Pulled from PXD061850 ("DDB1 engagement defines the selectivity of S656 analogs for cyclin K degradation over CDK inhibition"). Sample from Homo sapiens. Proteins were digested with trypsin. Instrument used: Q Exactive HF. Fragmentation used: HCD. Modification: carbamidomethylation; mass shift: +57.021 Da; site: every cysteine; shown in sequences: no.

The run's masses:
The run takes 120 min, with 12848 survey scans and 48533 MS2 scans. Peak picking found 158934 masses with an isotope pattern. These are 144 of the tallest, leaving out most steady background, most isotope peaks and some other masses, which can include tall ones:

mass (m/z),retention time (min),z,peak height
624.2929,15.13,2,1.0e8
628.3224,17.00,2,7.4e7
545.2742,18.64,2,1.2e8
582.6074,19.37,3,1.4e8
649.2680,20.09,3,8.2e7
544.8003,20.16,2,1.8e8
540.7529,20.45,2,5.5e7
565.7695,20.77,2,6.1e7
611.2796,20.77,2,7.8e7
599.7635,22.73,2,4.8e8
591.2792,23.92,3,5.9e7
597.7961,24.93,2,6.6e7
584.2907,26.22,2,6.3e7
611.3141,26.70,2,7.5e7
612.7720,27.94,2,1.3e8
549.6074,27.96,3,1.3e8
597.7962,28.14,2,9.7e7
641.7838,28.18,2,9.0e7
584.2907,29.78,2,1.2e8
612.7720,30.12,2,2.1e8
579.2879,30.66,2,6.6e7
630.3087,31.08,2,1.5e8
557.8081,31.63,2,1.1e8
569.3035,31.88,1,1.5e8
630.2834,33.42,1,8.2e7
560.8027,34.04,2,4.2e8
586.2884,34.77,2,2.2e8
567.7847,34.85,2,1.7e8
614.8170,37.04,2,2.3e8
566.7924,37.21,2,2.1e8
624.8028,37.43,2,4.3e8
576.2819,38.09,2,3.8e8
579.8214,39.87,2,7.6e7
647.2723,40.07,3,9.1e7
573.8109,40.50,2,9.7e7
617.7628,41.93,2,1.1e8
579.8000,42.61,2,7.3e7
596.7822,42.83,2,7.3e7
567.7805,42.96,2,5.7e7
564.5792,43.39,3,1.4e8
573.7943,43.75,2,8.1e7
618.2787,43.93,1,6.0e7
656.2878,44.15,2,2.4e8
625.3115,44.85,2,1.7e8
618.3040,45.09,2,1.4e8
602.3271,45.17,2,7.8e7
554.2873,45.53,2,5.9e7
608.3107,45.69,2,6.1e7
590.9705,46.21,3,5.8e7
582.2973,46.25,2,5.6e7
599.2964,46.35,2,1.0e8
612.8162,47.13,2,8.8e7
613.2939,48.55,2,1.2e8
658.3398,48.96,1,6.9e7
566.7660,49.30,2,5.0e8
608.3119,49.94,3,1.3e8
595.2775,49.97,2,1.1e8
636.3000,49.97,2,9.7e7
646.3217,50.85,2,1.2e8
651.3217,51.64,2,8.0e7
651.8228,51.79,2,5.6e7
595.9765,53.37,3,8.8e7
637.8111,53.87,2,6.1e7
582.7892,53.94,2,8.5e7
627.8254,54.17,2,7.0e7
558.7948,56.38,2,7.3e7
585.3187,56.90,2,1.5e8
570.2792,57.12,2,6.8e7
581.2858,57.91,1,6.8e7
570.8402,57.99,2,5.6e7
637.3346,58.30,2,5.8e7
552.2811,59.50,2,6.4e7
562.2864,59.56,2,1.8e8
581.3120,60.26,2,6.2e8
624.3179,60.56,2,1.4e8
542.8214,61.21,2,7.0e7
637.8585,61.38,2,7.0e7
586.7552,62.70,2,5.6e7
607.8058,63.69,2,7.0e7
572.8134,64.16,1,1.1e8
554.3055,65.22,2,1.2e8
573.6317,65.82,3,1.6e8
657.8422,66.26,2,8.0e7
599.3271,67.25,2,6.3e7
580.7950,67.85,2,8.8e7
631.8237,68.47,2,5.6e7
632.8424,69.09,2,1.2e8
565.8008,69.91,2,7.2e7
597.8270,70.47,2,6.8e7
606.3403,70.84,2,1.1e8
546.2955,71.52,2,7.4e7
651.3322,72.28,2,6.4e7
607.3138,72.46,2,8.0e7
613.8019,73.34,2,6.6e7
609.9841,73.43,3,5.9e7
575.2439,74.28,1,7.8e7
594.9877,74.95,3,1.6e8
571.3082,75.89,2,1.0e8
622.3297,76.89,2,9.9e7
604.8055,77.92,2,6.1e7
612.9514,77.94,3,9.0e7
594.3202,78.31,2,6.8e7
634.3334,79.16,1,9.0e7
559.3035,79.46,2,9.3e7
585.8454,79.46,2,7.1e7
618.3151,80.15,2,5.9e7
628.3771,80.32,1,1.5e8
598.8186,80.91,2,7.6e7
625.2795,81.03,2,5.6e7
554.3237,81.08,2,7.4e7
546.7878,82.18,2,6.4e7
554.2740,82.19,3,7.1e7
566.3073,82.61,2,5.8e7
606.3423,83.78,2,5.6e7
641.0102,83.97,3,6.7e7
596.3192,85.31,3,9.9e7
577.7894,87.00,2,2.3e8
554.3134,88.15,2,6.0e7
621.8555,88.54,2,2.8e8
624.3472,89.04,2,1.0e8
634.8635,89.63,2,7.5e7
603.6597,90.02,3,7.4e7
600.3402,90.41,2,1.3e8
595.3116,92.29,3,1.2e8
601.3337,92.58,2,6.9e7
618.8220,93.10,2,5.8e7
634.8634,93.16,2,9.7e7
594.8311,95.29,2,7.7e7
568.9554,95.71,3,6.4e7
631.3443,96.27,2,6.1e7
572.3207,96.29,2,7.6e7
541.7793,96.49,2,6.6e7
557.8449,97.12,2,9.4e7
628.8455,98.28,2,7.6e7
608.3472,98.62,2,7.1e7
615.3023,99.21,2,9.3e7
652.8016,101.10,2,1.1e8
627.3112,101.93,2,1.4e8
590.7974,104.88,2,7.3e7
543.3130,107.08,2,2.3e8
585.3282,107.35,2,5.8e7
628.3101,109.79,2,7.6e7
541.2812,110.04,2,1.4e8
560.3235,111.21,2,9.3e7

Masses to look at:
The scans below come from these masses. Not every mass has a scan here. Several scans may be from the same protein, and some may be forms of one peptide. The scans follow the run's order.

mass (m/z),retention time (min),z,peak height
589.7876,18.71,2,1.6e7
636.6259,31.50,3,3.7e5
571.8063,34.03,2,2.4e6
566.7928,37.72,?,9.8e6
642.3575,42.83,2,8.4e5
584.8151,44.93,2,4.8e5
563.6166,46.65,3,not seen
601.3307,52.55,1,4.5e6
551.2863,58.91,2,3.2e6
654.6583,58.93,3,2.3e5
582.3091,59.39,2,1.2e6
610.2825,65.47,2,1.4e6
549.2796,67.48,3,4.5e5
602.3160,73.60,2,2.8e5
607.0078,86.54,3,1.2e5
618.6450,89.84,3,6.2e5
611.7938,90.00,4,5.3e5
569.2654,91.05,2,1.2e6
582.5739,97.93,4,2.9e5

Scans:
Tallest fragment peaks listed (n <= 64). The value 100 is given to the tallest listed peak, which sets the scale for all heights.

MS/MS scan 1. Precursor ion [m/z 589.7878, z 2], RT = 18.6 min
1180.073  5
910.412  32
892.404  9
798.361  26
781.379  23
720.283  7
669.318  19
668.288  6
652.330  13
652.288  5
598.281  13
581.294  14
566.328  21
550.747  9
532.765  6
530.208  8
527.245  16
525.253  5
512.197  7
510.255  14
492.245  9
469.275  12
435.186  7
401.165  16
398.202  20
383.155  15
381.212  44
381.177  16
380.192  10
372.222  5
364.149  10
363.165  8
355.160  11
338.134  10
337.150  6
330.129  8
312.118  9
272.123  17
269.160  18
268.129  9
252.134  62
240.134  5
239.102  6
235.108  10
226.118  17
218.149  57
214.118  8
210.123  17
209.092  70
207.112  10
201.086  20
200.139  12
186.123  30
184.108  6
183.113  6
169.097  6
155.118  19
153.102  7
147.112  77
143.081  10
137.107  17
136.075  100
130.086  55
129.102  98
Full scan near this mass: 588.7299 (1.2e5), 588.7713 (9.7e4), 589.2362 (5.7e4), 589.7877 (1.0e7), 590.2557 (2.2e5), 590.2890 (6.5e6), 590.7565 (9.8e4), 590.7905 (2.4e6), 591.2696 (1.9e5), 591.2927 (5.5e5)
Rank 1: (+26.02)-NKEEAAEYAK
Probability correct: 0.90
From: Small ribosomal subunit protein eS6 (RPS6, P62753)
Fragment matches: y1-H2O+ = 129.102 | y1-NH3+ = 130.086 | immonium Y = 136.075 | int AA = 143.081 | y1+ = 147.112 | y2-H2O+ = 200.139 | int EA = 201.086 | int YA-CO = 207.112 | y2+ = 218.149 | int YA = 235.108 | b2-NH3+ = 252.134 | b2+ = 269.160 | int EAA = 272.123 | int EEA-H2O = 312.118 | int EEA = 330.129 | int AEY = 364.149 | b3-H2O+ = 380.192 | b3-NH3+ = 381.177 | y3+ = 381.212 | b3+ = 398.202 | int EEAA = 401.165 | int AAEY = 435.186 | y4-H2O+ = 492.245 | y4+ = 510.255 | b4+ = 527.245 | y5+ = 581.294 | b5+ = 598.281 | b6-NH3+ = 652.288 | y6+ = 652.330 | b6+ = 669.318 | b7+ = 798.361 | y8-H2O+ = 892.404 | y8+ = 910.412

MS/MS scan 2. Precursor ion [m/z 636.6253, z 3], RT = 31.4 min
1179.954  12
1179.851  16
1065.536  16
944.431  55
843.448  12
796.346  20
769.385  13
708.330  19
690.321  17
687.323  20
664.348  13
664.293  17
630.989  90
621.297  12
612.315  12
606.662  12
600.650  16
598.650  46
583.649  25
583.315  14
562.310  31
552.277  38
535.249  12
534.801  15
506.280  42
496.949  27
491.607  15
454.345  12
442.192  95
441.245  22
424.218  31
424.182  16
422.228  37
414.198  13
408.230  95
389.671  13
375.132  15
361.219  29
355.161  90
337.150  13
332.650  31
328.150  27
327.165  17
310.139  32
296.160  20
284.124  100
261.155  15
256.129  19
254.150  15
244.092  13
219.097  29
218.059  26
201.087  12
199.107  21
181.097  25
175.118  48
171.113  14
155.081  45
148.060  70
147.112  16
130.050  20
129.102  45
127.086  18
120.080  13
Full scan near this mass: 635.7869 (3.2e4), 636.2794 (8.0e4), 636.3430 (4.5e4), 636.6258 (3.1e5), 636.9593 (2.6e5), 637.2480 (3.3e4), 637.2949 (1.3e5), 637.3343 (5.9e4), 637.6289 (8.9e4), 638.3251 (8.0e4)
Rank 1: (+26.02)-AGEAPTENPAPPTQQSSAE
Probability correct: 0.40
From: Y-box-binding protein 3 (YBX3, P16989), if the peptide is right
Fragment matches: a2+ = 127.086 | y1-H2O+ = 130.050 | y1+ = 148.060 | b2+ = 155.081 | y2-H2O+ = 201.087 | y2+ = 219.097 | a3+ = 256.129 | b3+ = 284.124 | int PPT = 296.160 | int PTE-H2O = 310.139 | a4+ = 327.165 | int PTE = 328.150 | b4-H2O+ = 337.150 | b4+ = 355.161 | int PPTQ = 424.218 | int PTEN = 442.192 | b6-H2O+ = 535.249 | int PPTQQ = 552.277 | b7-H2O+ = 664.293 | b8+ = 796.346 | y9+ = 944.431

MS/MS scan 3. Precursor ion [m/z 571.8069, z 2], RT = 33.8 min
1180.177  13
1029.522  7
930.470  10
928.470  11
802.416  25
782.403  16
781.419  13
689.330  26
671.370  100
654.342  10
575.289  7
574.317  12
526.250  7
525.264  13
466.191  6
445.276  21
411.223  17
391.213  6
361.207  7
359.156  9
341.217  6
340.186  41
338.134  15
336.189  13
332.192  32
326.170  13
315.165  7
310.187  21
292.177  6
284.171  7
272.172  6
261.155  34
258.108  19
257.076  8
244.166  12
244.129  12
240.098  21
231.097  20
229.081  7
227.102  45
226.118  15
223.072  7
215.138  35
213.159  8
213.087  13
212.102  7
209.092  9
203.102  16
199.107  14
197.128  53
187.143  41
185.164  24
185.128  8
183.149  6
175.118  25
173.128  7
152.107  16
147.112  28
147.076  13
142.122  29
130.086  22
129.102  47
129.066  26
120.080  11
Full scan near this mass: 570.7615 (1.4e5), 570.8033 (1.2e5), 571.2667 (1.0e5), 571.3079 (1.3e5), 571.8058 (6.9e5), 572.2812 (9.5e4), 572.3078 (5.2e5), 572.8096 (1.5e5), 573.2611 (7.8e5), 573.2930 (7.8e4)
Rank 1: LTEQPELANK
Probability correct: 0.99
From: Dihydrofolate reductase (DHFR, P00374)
Fragment matches: y1-H2O+ = 129.102 | y1-NH3+ = 130.086 | y1+ = 147.112 | int LA = 185.128 | a2+ = 187.143 | b2-H2O+ = 197.128 | int PE-CO = 199.107 | int TE-CO = 203.102 | int PE-H2O = 209.092 | int TE-H2O = 213.087 | b2+ = 215.138 | int QP = 226.118 | int PE = 227.102 | int TE = 231.097 | int EQ-H2O = 240.098 | y2-NH3+ = 244.129 | int EQ = 258.108 | y2+ = 261.155 | y3-NH3+ = 315.165 | b3-H2O+ = 326.170 | y3+ = 332.192 | y6++ = 336.189 | int PEL = 340.186 | int TEQ = 359.156 | y7-H2O++ = 391.213 | int PELA = 411.223 | y4+ = 445.276 | int PELAN = 525.264 | y5+ = 574.317 | y6-NH3+ = 654.342 | y6+ = 671.370 | y7-H2O+ = 781.419 | y7-NH3+ = 782.403 | y8+ = 928.470 | y9+ = 1029.522

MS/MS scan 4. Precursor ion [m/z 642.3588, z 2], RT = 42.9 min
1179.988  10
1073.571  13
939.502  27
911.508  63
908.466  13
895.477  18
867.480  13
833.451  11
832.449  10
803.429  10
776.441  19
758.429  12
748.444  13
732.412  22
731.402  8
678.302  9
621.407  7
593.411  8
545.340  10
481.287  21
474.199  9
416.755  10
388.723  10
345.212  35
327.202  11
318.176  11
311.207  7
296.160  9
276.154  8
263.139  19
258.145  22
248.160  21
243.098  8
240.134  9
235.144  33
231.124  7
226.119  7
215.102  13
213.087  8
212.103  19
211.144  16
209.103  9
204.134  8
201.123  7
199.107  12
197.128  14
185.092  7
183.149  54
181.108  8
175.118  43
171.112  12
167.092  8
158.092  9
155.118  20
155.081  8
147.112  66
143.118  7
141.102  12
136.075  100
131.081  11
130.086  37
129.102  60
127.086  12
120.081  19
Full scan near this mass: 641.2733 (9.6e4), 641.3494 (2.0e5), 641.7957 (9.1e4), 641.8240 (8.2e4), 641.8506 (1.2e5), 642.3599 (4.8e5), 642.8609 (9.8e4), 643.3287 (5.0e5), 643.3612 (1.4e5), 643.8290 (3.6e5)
Rank 1: (+26.02)-ALNRPPTYPTK
Probability correct: 0.75
From: Eukaryotic translation initiation factor 5 (EIF5, P55010), if the peptide is right
Fragment matches: y1-H2O+ = 129.102 | y1-NH3+ = 130.086 | immonium Y = 136.075 | y1+ = 147.112 | int PT-CO = 171.112 | a2+ = 183.149 | int PT = 199.107 | b2+ = 211.144 | y2+ = 248.160 | y5-H2O++ = 296.160 | y3-H2O+ = 327.202 | y3+ = 345.212 | b7++ = 388.723 | b4+ = 481.287 | a7+ = 748.444 | b7-H2O+ = 758.429 | b7+ = 776.441 | y7+ = 803.429 | a8+ = 911.508 | b8+ = 939.502 | y9+ = 1073.571

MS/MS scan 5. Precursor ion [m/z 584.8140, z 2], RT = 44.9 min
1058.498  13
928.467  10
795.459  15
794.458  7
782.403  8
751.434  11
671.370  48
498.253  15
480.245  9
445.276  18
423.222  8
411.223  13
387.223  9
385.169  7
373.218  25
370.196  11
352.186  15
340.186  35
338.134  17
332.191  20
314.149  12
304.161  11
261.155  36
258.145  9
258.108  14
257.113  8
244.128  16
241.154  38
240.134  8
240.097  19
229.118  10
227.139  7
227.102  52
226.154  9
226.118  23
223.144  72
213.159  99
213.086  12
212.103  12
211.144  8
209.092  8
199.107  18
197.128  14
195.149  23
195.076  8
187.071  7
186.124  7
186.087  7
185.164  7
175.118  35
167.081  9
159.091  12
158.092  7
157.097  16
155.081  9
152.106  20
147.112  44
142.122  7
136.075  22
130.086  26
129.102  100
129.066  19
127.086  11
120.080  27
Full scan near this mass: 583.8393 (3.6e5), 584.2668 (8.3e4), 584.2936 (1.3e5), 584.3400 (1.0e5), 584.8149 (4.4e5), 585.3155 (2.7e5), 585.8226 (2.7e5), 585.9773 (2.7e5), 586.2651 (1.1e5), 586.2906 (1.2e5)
Compared with scan 3, this peptide measures about 26.01 Da heavier. Shared peaks include scan 3's y1+, y2+, y3+, y4+, y6+ and y8+. Moved by the same mass: scan 3's b2+ to 241.154.
Rank 1: (+26.02)-LTEQPELANK
Probability correct: 0.85
From: Dihydrofolate reductase (DHFR, P00374)
Fragment matches: y1-H2O+ = 129.102 | y1-NH3+ = 130.086 | y1+ = 147.112 | a2+ = 213.159 | b2-H2O+ = 223.144 | b2+ = 241.154 | y2-NH3+ = 244.128 | y2+ = 261.155 | y3+ = 332.191 | int PEL = 340.186 | b3-H2O+ = 352.186 | b3+ = 370.196 | int PELA = 411.223 | y4+ = 445.276 | b4-H2O+ = 480.245 | b4+ = 498.253 | y6+ = 671.370 | y7-NH3+ = 782.403 | y8+ = 928.467

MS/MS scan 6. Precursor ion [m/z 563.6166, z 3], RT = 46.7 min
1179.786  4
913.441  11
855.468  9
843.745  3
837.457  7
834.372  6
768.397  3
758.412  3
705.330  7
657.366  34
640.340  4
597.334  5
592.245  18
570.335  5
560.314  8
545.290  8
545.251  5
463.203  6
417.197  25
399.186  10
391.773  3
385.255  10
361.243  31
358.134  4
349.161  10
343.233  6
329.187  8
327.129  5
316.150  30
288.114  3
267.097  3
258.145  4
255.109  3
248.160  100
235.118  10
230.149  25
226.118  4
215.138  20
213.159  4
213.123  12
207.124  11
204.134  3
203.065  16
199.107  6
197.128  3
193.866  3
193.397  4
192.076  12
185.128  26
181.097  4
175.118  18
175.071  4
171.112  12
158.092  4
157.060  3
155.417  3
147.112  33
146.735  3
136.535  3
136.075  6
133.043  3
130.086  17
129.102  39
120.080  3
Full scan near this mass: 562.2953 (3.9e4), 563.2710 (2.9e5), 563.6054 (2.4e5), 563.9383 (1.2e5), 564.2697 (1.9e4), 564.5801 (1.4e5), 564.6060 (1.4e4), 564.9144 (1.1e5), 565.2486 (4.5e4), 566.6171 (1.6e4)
Rank 1: (+26.02)-AHNNELEPTPGNTLR
Probability correct: 0.85
From: DNA-directed RNA polymerase II subunit RPB1 (POLR2A, P24928)
Fragment matches: y1-NH3+ = 158.092 | y1+ = 175.118 | a2+ = 207.124 | b2+ = 235.118 | b5-NH3++ = 288.114 | y6++ = 329.187 | b3+ = 349.161 | int NNE = 358.134 | b4+ = 463.203 | y5+ = 560.314 | b5+ = 592.245 | y6-NH3+ = 640.340 | y6+ = 657.366 | b6+ = 705.330 | y7+ = 758.412 | b7+ = 834.372 | y8-H2O+ = 837.457 | y8+ = 855.468

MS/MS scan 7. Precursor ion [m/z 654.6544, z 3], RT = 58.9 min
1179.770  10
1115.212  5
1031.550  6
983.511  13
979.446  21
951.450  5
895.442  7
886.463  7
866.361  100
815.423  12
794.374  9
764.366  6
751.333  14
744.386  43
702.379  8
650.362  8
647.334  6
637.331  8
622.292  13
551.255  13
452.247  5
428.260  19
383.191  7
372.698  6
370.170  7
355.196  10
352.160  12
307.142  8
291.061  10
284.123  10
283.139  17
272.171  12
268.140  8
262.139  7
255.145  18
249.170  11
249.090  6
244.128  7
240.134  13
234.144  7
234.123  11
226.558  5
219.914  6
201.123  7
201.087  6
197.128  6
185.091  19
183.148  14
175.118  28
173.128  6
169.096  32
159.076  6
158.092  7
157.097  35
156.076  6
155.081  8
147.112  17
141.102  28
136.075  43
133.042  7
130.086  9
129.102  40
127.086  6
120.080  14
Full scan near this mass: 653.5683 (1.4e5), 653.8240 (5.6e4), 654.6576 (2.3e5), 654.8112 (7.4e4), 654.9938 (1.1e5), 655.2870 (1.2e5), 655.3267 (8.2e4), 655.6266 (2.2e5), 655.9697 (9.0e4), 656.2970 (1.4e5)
Rank 1: (-17.03)-QRPADAEDLPAAPGQSIDK
Probability correct: 0.99
From: eEF1A lysine and N-terminal methyltransferase (METTL13, Q8N6R0)
Fragment matches: y1-H2O+ = 129.102 | y1-NH3+ = 130.086 | y1+ = 147.112 | int PAA = 240.134 | y2-H2O+ = 244.128 | y2+ = 262.139 | b2+ = 268.140 | int PGQ = 283.139 | int PAD = 284.123 | int PGQS = 370.170 | y7++ = 372.698 | b5+ = 551.255 | b6+ = 622.292 | y6+ = 647.334 | y7+ = 744.386 | b7+ = 751.333 | b16++ = 794.374 | y8+ = 815.423 | b8+ = 866.361 | y9+ = 886.463 | a9+ = 951.450 | b9+ = 979.446 | y10+ = 983.511

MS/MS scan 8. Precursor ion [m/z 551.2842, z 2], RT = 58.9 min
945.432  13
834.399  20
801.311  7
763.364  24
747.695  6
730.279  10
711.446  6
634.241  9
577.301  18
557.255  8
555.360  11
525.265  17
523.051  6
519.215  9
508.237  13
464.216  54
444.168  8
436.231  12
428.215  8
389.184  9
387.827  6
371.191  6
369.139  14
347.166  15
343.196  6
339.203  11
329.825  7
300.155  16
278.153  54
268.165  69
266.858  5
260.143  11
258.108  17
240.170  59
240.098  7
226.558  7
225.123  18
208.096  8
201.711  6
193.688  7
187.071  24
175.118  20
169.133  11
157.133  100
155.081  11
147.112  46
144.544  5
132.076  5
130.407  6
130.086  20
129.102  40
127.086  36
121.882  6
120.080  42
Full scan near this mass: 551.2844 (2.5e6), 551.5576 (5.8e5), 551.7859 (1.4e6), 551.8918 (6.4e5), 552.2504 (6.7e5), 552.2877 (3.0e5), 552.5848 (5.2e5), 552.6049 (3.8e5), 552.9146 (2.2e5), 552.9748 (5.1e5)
Rank 1: (+26.02)-IQAGEIGEMK
Probability correct: 0.90
From: Y-box-binding protein 3 (YBX3, P16989)
Fragment matches: y1-H2O+ = 129.102 | y1-NH3+ = 130.086 | y1+ = 147.112 | int GE = 187.071 | int AGE-H2O = 240.098 | a2+ = 240.170 | int AGE = 258.108 | y2-H2O+ = 260.143 | b2+ = 268.165 | y2+ = 278.153 | int GEI = 300.155 | b3+ = 339.203 | int AGEI = 371.191 | y3-H2O+ = 389.184 | y4+ = 464.216 | b5-NH3+ = 508.237 | b5+ = 525.265 | y5+ = 577.301 | y7+ = 763.364 | y8+ = 834.399 | y9-NH3+ = 945.432

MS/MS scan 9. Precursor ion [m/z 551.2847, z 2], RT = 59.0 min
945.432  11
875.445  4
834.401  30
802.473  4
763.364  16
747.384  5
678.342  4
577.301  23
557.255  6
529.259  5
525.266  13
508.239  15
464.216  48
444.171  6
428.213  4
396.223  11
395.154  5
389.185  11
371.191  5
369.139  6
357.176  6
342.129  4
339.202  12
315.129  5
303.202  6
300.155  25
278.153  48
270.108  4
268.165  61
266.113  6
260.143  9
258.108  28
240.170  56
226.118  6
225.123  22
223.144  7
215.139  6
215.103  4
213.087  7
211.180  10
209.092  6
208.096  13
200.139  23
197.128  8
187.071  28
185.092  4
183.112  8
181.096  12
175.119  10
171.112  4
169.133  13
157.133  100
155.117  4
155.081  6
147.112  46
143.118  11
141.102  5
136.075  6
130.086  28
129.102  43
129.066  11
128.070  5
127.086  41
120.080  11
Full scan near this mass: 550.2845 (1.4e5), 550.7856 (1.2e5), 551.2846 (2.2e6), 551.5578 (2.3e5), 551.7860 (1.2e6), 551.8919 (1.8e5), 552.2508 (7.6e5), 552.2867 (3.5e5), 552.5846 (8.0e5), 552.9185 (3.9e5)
The same precursor as scan 8 and at about the same time. Shared peaks include that scan's b3+, b5+, y1+, y2+, y4+, y5+, y7+ and y8+.
Rank 1: (+26.02)-IQAGEIGEMK
Probability correct: 0.90
From: Y-box-binding protein 3 (YBX3, P16989)
Fragment matches: int AG = 129.066 | y1-H2O+ = 129.102 | y1-NH3+ = 130.086 | int IG-CO = 143.118 | y1+ = 147.112 | int IG = 171.112 | int GE = 187.071 | a2+ = 240.170 | int AGE = 258.108 | y2-H2O+ = 260.143 | b2+ = 268.165 | y2+ = 278.153 | int GEI = 300.155 | b3+ = 339.202 | int GEIG = 357.176 | int AGEI = 371.191 | y3-H2O+ = 389.185 | b4+ = 396.223 | y4+ = 464.216 | b5-NH3+ = 508.239 | b5+ = 525.266 | y5+ = 577.301 | b7-NH3+ = 678.342 | y7+ = 763.364 | y8+ = 834.401 | y9-NH3+ = 945.432

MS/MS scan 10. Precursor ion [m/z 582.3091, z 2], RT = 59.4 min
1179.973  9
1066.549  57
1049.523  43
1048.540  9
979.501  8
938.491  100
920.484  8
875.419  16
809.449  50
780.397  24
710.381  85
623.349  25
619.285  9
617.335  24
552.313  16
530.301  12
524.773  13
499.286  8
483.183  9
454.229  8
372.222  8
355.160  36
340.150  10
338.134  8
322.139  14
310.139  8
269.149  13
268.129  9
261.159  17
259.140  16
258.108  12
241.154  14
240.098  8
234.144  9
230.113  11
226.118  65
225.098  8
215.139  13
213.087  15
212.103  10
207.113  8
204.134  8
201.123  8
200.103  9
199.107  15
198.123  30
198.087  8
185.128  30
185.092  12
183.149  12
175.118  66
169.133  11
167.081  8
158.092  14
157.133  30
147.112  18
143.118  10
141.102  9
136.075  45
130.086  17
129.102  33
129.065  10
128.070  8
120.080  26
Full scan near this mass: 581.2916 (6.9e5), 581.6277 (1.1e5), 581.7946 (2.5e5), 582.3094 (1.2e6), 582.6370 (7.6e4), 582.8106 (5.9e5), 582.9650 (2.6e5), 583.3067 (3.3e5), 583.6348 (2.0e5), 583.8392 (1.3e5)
Rank 1: PQEVSAYLTR
Probability correct: 0.99
From: Armadillo repeat-containing protein 6 (ARMC6, Q6NXE6)
Fragment matches: immonium Y = 136.075 | y1-NH3+ = 158.092 | y1+ = 175.118 | a2+ = 198.123 | int LT = 215.139 | b2+ = 226.118 | int QE-CO = 230.113 | int QE-H2O = 240.098 | int QE = 258.108 | y2-NH3+ = 259.140 | int SAY = 322.139 | b3-NH3+ = 338.134 | b3+ = 355.160 | y3-NH3+ = 372.222 | b4+ = 454.229 | y9-H2O++ = 524.773 | y4+ = 552.313 | y5+ = 623.349 | y6+ = 710.381 | y7+ = 809.449 | y8-H2O+ = 920.484 | y8+ = 938.491 | y9-H2O+ = 1048.540 | y9-NH3+ = 1049.523 | y9+ = 1066.549

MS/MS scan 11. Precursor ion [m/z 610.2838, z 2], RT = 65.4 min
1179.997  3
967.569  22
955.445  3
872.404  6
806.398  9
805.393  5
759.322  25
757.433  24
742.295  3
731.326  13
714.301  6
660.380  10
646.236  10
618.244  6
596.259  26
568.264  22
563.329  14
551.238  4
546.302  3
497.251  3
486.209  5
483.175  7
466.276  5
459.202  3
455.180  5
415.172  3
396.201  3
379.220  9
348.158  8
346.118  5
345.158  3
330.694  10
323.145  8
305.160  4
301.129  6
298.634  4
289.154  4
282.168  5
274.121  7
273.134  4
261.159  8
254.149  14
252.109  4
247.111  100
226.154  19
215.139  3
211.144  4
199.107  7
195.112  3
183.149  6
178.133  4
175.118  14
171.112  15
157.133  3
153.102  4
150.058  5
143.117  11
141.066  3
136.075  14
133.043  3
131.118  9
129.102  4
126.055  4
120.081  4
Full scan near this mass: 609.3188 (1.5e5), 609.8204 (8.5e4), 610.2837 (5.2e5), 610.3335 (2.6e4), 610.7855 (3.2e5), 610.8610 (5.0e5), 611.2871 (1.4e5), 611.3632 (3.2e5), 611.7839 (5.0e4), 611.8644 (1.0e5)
Rank 1: ICANHYITPM
Probability correct: 0.99
From: Ran-specific GTPase-activating protein (RANBP1, P43487)
Fragment matches: immonium C(cam) = 133.043 | immonium Y = 136.075 | y1+ = 150.058 | y2+ = 247.111 | b2+ = 274.121 | b5++ = 298.634 | int ANH = 323.145 | b3+ = 345.158 | int CAN = 346.118 | y3+ = 348.158 | int NHY = 415.172 | b4+ = 459.202 | int CANH = 483.175 | int ANHY = 486.209 | a5+ = 568.264 | b5+ = 596.259 | a6+ = 731.326 | b6-NH3+ = 742.295 | b6+ = 759.322 | b7+ = 872.404 | b8-H2O+ = 955.445

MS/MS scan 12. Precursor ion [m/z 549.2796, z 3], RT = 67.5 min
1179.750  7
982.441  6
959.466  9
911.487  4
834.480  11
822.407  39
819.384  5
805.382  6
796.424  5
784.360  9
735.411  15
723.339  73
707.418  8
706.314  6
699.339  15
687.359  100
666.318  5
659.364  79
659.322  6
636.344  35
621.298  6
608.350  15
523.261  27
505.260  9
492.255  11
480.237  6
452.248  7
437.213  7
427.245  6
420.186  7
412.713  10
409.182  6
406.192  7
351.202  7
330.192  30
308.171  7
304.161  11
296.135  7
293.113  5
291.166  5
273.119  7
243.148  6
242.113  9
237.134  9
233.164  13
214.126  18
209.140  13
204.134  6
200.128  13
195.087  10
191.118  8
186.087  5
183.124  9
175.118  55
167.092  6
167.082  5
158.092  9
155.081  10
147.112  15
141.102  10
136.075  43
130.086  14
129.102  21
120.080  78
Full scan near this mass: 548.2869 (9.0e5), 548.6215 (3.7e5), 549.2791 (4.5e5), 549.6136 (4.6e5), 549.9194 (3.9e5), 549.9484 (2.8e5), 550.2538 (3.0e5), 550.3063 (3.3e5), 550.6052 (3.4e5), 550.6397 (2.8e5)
Rank 1: (+26.02)-RFPPYHVGQTFDR
Probability correct: 0.85
From: Y-box-binding protein 3 (YBX3, P16989)
Fragment matches: immonium F = 120.080 | immonium Y = 136.075 | y1-NH3+ = 158.092 | y1+ = 175.118 | b1+ = 183.124 | int GQ = 186.087 | int HV-CO = 209.140 | b3++ = 214.126 | int HV = 237.134 | y2-NH3+ = 273.119 | b2+ = 330.192 | b6++ = 412.713 | y3-NH3+ = 420.186 | b3+ = 427.245 | y3+ = 437.213 | y8++ = 480.237 | a5+ = 659.364 | y5+ = 666.318 | b5+ = 687.359 | y6-NH3+ = 706.314 | y6+ = 723.339 | y7-NH3+ = 805.382 | y7+ = 822.407 | y8+ = 959.466

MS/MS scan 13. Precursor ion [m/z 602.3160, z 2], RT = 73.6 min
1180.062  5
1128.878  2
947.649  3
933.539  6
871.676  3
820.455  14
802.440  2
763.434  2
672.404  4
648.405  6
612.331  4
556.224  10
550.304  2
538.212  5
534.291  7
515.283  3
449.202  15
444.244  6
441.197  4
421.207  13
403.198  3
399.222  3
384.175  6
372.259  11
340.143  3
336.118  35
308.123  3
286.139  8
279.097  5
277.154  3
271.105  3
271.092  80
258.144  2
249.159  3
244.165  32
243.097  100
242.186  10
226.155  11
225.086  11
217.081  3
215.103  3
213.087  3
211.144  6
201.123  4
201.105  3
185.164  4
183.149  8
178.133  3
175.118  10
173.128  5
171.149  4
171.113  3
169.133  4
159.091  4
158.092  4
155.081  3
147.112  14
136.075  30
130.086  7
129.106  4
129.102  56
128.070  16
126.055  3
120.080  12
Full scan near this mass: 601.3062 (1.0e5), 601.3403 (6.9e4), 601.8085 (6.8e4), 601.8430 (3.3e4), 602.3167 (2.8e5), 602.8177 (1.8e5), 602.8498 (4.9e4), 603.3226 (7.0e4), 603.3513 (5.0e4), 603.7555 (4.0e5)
Rank 1: (+26.02)-DELGDYLKPK
Probability correct: 0.80
From: Large ribosomal subunit protein mL46 (MRPL46, Q9H2W6), if the peptide is right
Fragment matches: y1-H2O+ = 129.102 | y1-NH3+ = 130.086 | immonium Y = 136.075 | y1+ = 147.112 | int LG = 171.113 | y2-H2O+ = 226.155 | int LK = 242.186 | a2+ = 243.097 | y2+ = 244.165 | int YL-CO = 249.159 | b2+ = 271.092 | int YL = 277.154 | int DY = 279.097 | int LGD = 286.139 | int GDY = 336.118 | y3+ = 372.259 | b3+ = 384.175 | b4+ = 441.197 | int LGDY = 449.202 | b5-H2O+ = 538.212 | b5+ = 556.224 | y5+ = 648.405 | y6+ = 763.434 | y7-H2O+ = 802.440 | y7+ = 820.455 | y8+ = 933.539

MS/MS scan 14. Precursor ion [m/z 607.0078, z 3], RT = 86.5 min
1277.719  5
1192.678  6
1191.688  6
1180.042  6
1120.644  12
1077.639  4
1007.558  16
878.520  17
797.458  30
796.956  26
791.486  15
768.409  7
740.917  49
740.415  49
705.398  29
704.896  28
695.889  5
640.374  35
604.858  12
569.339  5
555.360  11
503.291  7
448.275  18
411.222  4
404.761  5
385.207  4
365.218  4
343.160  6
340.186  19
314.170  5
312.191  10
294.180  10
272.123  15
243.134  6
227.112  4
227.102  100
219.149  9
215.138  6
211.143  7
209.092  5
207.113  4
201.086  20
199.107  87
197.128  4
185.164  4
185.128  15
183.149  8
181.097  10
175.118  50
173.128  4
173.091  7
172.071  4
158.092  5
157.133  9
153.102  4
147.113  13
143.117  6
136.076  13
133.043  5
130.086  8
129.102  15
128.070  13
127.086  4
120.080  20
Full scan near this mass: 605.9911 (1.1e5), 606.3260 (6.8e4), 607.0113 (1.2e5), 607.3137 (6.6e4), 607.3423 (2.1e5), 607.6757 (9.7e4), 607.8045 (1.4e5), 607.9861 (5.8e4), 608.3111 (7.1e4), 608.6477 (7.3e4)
Rank 1: (+26.02)-EALAEAALESPRPALVR
Probability correct: 0.90
From: Na(+)/H(+) exchange regulatory cofactor NHE-RF1 (NHERF1, O14745)
Fragment matches: a1+ = 128.070 | int AL-CO = 157.133 | y1-NH3+ = 158.092 | int AE-CO = 173.091 | y1+ = 175.118 | int AL = 185.128 | a2+ = 199.107 | int AE = 201.086 | b2-H2O+ = 209.092 | int LE-CO = 215.138 | b2+ = 227.102 | int LE = 243.134 | int AEA = 272.123 | a3+ = 312.191 | int LAE = 314.170 | b3+ = 340.186 | int AEAA = 343.160 | int ALAE = 385.207 | y7++ = 404.761 | b4+ = 411.222 | y8++ = 448.275 | y5+ = 555.360 | y10++ = 569.339 | y11++ = 604.858 | y12++ = 640.374 | y13-H2O++ = 695.889 | y13++ = 704.896 | y13++ iso1 = 705.398 | y14++ = 740.415 | y14++ iso1 = 740.917 | y7-NH3+ = 791.486 | y15++ = 796.956 | y15++ iso1 = 797.458 | y8-NH3+ = 878.520 | y9-NH3+ = 1007.558 | y10-NH3+ = 1120.644 | y11-NH3+ = 1191.688

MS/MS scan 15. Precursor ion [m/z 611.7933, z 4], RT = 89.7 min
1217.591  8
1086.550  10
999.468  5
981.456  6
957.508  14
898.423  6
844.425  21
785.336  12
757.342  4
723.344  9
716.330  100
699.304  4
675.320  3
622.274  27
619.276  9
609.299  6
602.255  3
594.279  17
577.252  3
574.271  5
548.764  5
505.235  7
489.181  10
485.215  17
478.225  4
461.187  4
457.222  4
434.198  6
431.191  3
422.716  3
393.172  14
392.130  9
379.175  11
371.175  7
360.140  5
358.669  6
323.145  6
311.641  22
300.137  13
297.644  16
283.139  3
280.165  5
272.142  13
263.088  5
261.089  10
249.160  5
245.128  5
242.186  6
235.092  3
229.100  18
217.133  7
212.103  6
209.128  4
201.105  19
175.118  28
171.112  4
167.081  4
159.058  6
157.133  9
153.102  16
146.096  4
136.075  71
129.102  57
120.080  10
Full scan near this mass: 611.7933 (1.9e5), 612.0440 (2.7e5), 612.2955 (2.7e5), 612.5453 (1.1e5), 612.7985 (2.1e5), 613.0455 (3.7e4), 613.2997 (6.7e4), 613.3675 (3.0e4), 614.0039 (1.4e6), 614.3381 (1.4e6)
Rank 1: (+26.02)-ICANHYITPMMELKPNAGSDR
Probability correct: 0.90
From: Ran-specific GTPase-activating protein (RANBP1, P43487)
Fragment matches: immonium Y = 136.075 | y1+ = 175.118 | int PM-CO = 201.105 | int PN = 212.103 | int PM = 229.100 | int MM-CO = 235.092 | int LK = 242.186 | int ME = 261.089 | int MM = 263.088 | a2+ = 272.142 | int PNA = 283.139 | b2+ = 300.137 | b5++ = 311.641 | int ANH = 323.145 | y7++ = 358.669 | int PMM = 360.140 | b3+ = 371.175 | int MME = 392.130 | b6++ = 393.172 | y8++ = 422.716 | y4+ = 434.198 | a4+ = 457.222 | int TPMM = 461.187 | b4+ = 485.215 | int PMME = 489.181 | y5+ = 505.235 | b9++ = 548.764 | a5+ = 594.279 | y6-NH3+ = 602.255 | y11++ = 609.299 | y6+ = 619.276 | b5+ = 622.274 | y7-NH3+ = 699.304 | y7+ = 716.330 | y13++ = 723.344 | b20+++ = 757.342 | b6+ = 785.336 | y8+ = 844.425 | b7+ = 898.423 | y9+ = 957.508 | b8-H2O+ = 981.456 | b8+ = 999.468 | y10+ = 1086.550 | y11+ = 1217.591

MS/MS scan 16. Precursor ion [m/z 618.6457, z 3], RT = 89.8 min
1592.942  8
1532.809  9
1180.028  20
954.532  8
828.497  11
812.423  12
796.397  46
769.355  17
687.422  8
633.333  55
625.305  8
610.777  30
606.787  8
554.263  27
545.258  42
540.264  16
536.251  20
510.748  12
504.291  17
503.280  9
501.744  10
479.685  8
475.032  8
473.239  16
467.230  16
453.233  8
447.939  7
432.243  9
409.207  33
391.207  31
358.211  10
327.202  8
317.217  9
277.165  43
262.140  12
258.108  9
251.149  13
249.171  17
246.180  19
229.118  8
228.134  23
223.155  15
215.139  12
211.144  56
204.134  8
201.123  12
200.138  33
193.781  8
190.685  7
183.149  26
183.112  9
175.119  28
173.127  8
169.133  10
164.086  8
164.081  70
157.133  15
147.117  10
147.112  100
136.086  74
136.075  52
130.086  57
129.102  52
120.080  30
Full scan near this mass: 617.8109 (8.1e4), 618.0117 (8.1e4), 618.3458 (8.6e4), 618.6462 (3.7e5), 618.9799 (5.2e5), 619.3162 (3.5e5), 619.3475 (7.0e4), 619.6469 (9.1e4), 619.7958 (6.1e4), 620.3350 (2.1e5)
Rank 1: (+26.02)-HLNLEYHSSMIADAVK
Probability correct: 0.90
From: Isocitrate dehydrogenase [NAD] subunit beta, mitochondrial (IDH3B, O43837)
Fragment matches: y1-H2O+ = 129.102 | y1-NH3+ = 130.086 | immonium Y = 136.075 | a1+ = 136.086 | y1+ = 147.112 | b1+ = 164.081 | int LN-CO = 200.138 | int LN = 228.134 | y2+ = 246.180 | a2+ = 249.171 | int ADA = 258.108 | b2+ = 277.165 | y3+ = 317.217 | b3+ = 391.207 | y8-NH3++ = 409.207 | y4+ = 432.243 | b7++ = 467.230 | b8-H2O++ = 501.744 | y5+ = 503.280 | b4+ = 504.291 | b8++ = 510.748 | b9-H2O++ = 545.258 | b9++ = 554.263 | b10-H2O++ = 610.777 | b5+ = 633.333 | b13++ = 769.355 | b6+ = 796.397

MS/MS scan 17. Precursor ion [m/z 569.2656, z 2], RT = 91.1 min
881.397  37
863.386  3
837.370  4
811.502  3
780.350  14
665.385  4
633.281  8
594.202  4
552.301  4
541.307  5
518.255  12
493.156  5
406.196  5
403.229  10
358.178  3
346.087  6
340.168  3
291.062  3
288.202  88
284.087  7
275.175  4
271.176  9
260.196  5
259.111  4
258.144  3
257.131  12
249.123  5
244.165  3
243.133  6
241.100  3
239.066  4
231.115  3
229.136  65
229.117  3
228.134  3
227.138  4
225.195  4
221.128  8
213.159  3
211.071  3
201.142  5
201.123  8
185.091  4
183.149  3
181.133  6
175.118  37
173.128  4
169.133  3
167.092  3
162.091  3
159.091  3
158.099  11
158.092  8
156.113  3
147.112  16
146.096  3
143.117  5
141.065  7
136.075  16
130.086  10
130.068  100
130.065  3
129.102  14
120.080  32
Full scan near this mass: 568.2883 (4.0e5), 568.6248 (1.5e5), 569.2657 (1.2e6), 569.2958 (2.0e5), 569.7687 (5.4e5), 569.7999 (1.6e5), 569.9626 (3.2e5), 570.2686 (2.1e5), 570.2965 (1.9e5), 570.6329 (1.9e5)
Rank 1: (+26.02)-VMTFDDDIR
Probability correct: 0.85
From: Armadillo repeat-containing protein 6 (ARMC6, Q6NXE6)
Fragment matches: immonium F = 120.080 | y1-NH3+ = 158.092 | y1+ = 175.118 | int DI-CO = 201.123 | int TF-CO = 221.128 | int DI = 229.117 | a2+ = 229.136 | int TF = 249.123 | b2+ = 257.131 | y2-NH3+ = 271.176 | y2+ = 288.202 | b3-H2O+ = 340.168 | int DDD = 346.087 | b3+ = 358.178 | y3+ = 403.229 | int FDDD = 493.156 | y4+ = 518.255 | y5+ = 633.281 | y6+ = 780.350 | y7-H2O+ = 863.386 | y7+ = 881.397

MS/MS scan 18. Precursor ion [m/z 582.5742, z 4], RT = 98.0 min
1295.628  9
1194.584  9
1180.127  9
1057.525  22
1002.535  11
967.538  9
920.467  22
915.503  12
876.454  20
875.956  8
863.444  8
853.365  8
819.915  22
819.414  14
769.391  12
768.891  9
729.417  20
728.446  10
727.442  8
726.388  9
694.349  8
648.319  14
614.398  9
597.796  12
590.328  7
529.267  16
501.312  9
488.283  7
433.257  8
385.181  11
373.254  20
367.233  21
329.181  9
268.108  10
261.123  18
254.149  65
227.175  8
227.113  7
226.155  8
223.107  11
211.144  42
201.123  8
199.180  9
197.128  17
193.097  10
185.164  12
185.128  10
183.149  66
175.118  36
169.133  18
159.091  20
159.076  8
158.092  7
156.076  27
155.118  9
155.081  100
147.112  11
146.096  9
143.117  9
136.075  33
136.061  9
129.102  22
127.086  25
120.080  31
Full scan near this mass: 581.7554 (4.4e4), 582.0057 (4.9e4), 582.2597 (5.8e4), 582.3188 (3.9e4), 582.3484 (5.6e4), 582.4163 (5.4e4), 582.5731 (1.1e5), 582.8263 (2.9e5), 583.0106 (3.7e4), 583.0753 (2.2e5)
Rank 1: (+26.02)-AGVLPLLTGAITHHGHHTDVVR
Probability correct: 0.85
From: Armadillo repeat-containing protein 6 (ARMC6, Q6NXE6)
Fragment matches: a2+ = 127.086 | b2+ = 155.081 | y1-NH3+ = 158.092 | int TG = 159.076 | y1+ = 175.118 | int LP-CO = 183.149 | int AI = 185.128 | int LL-CO = 199.180 | int LP = 211.144 | a3+ = 226.155 | int LL = 227.175 | b3+ = 254.149 | b4+ = 367.233 | y3+ = 373.254 | y4+ = 488.283 | y9++ = 529.267 | y10++ = 597.796 | y11++ = 648.319 | y6+ = 726.388 | y14++ = 768.891 | y14++ iso1 = 769.391 | y15++ = 819.414 | y15++ iso1 = 819.915 | y7+ = 863.444 | y16++ = 875.956 | y8+ = 920.467 | y9+ = 1057.525 | y10+ = 1194.584 | y11+ = 1295.628

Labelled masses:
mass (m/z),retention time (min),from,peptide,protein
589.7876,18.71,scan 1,(+26.02)-NKEEAAEYAK,RPS6
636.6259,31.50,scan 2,(+26.02)-AGEAPTENPAPPTQQSSAE (only a guess),"YBX3, if the peptide is right"
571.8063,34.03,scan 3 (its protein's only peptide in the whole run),LTEQPELANK,DHFR (rests on one peptide)
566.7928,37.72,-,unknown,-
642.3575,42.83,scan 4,(+26.02)-ALNRPPTYPTK (uncertain),"EIF5, if the peptide is right"
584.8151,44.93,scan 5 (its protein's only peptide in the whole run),(+26.02)-LTEQPELANK,DHFR (rests on one peptide)
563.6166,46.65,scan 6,(+26.02)-AHNNELEPTPGNTLR,POLR2A
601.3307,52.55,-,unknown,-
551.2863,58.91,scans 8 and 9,(+26.02)-IQAGEIGEMK,YBX3
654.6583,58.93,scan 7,(-17.03)-QRPADAEDLPAAPGQSIDK,METTL13
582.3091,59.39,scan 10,PQEVSAYLTR,ARMC6
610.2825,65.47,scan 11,ICANHYITPM,RANBP1
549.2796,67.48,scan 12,(+26.02)-RFPPYHVGQTFDR,YBX3
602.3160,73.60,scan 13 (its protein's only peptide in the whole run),(+26.02)-DELGDYLKPK (uncertain),"MRPL46, if the peptide is right (rests on one peptide)"
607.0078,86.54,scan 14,(+26.02)-EALAEAALESPRPALVR,NHERF1
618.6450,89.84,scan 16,(+26.02)-HLNLEYHSSMIADAVK,IDH3B
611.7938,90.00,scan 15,(+26.02)-ICANHYITPMMELKPNAGSDR,RANBP1
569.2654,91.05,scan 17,(+26.02)-VMTFDDDIR,ARMC6
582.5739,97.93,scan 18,(+26.02)-AGVLPLLTGAITHHGHHTDVVR,ARMC6

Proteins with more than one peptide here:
- Scans 8, 9 and 12: 2 peptides of Y-box-binding protein 3 (YBX3, P16989). These scans cover residues 236-248 and 259-268 of its 372 residues. Scan 2 may belong here too.
- Scans 10, 17 and 18: 3 peptides of Armadillo repeat-containing protein 6 (ARMC6, Q6NXE6). These scans cover residues 107-116, 219-240 and 248-256 of its 501 residues.
- Scans 11 and 15: 2 peptides of Ran-specific GTPase-activating protein (RANBP1, P43487). These scans cover residues 98-118 of its 201 residues.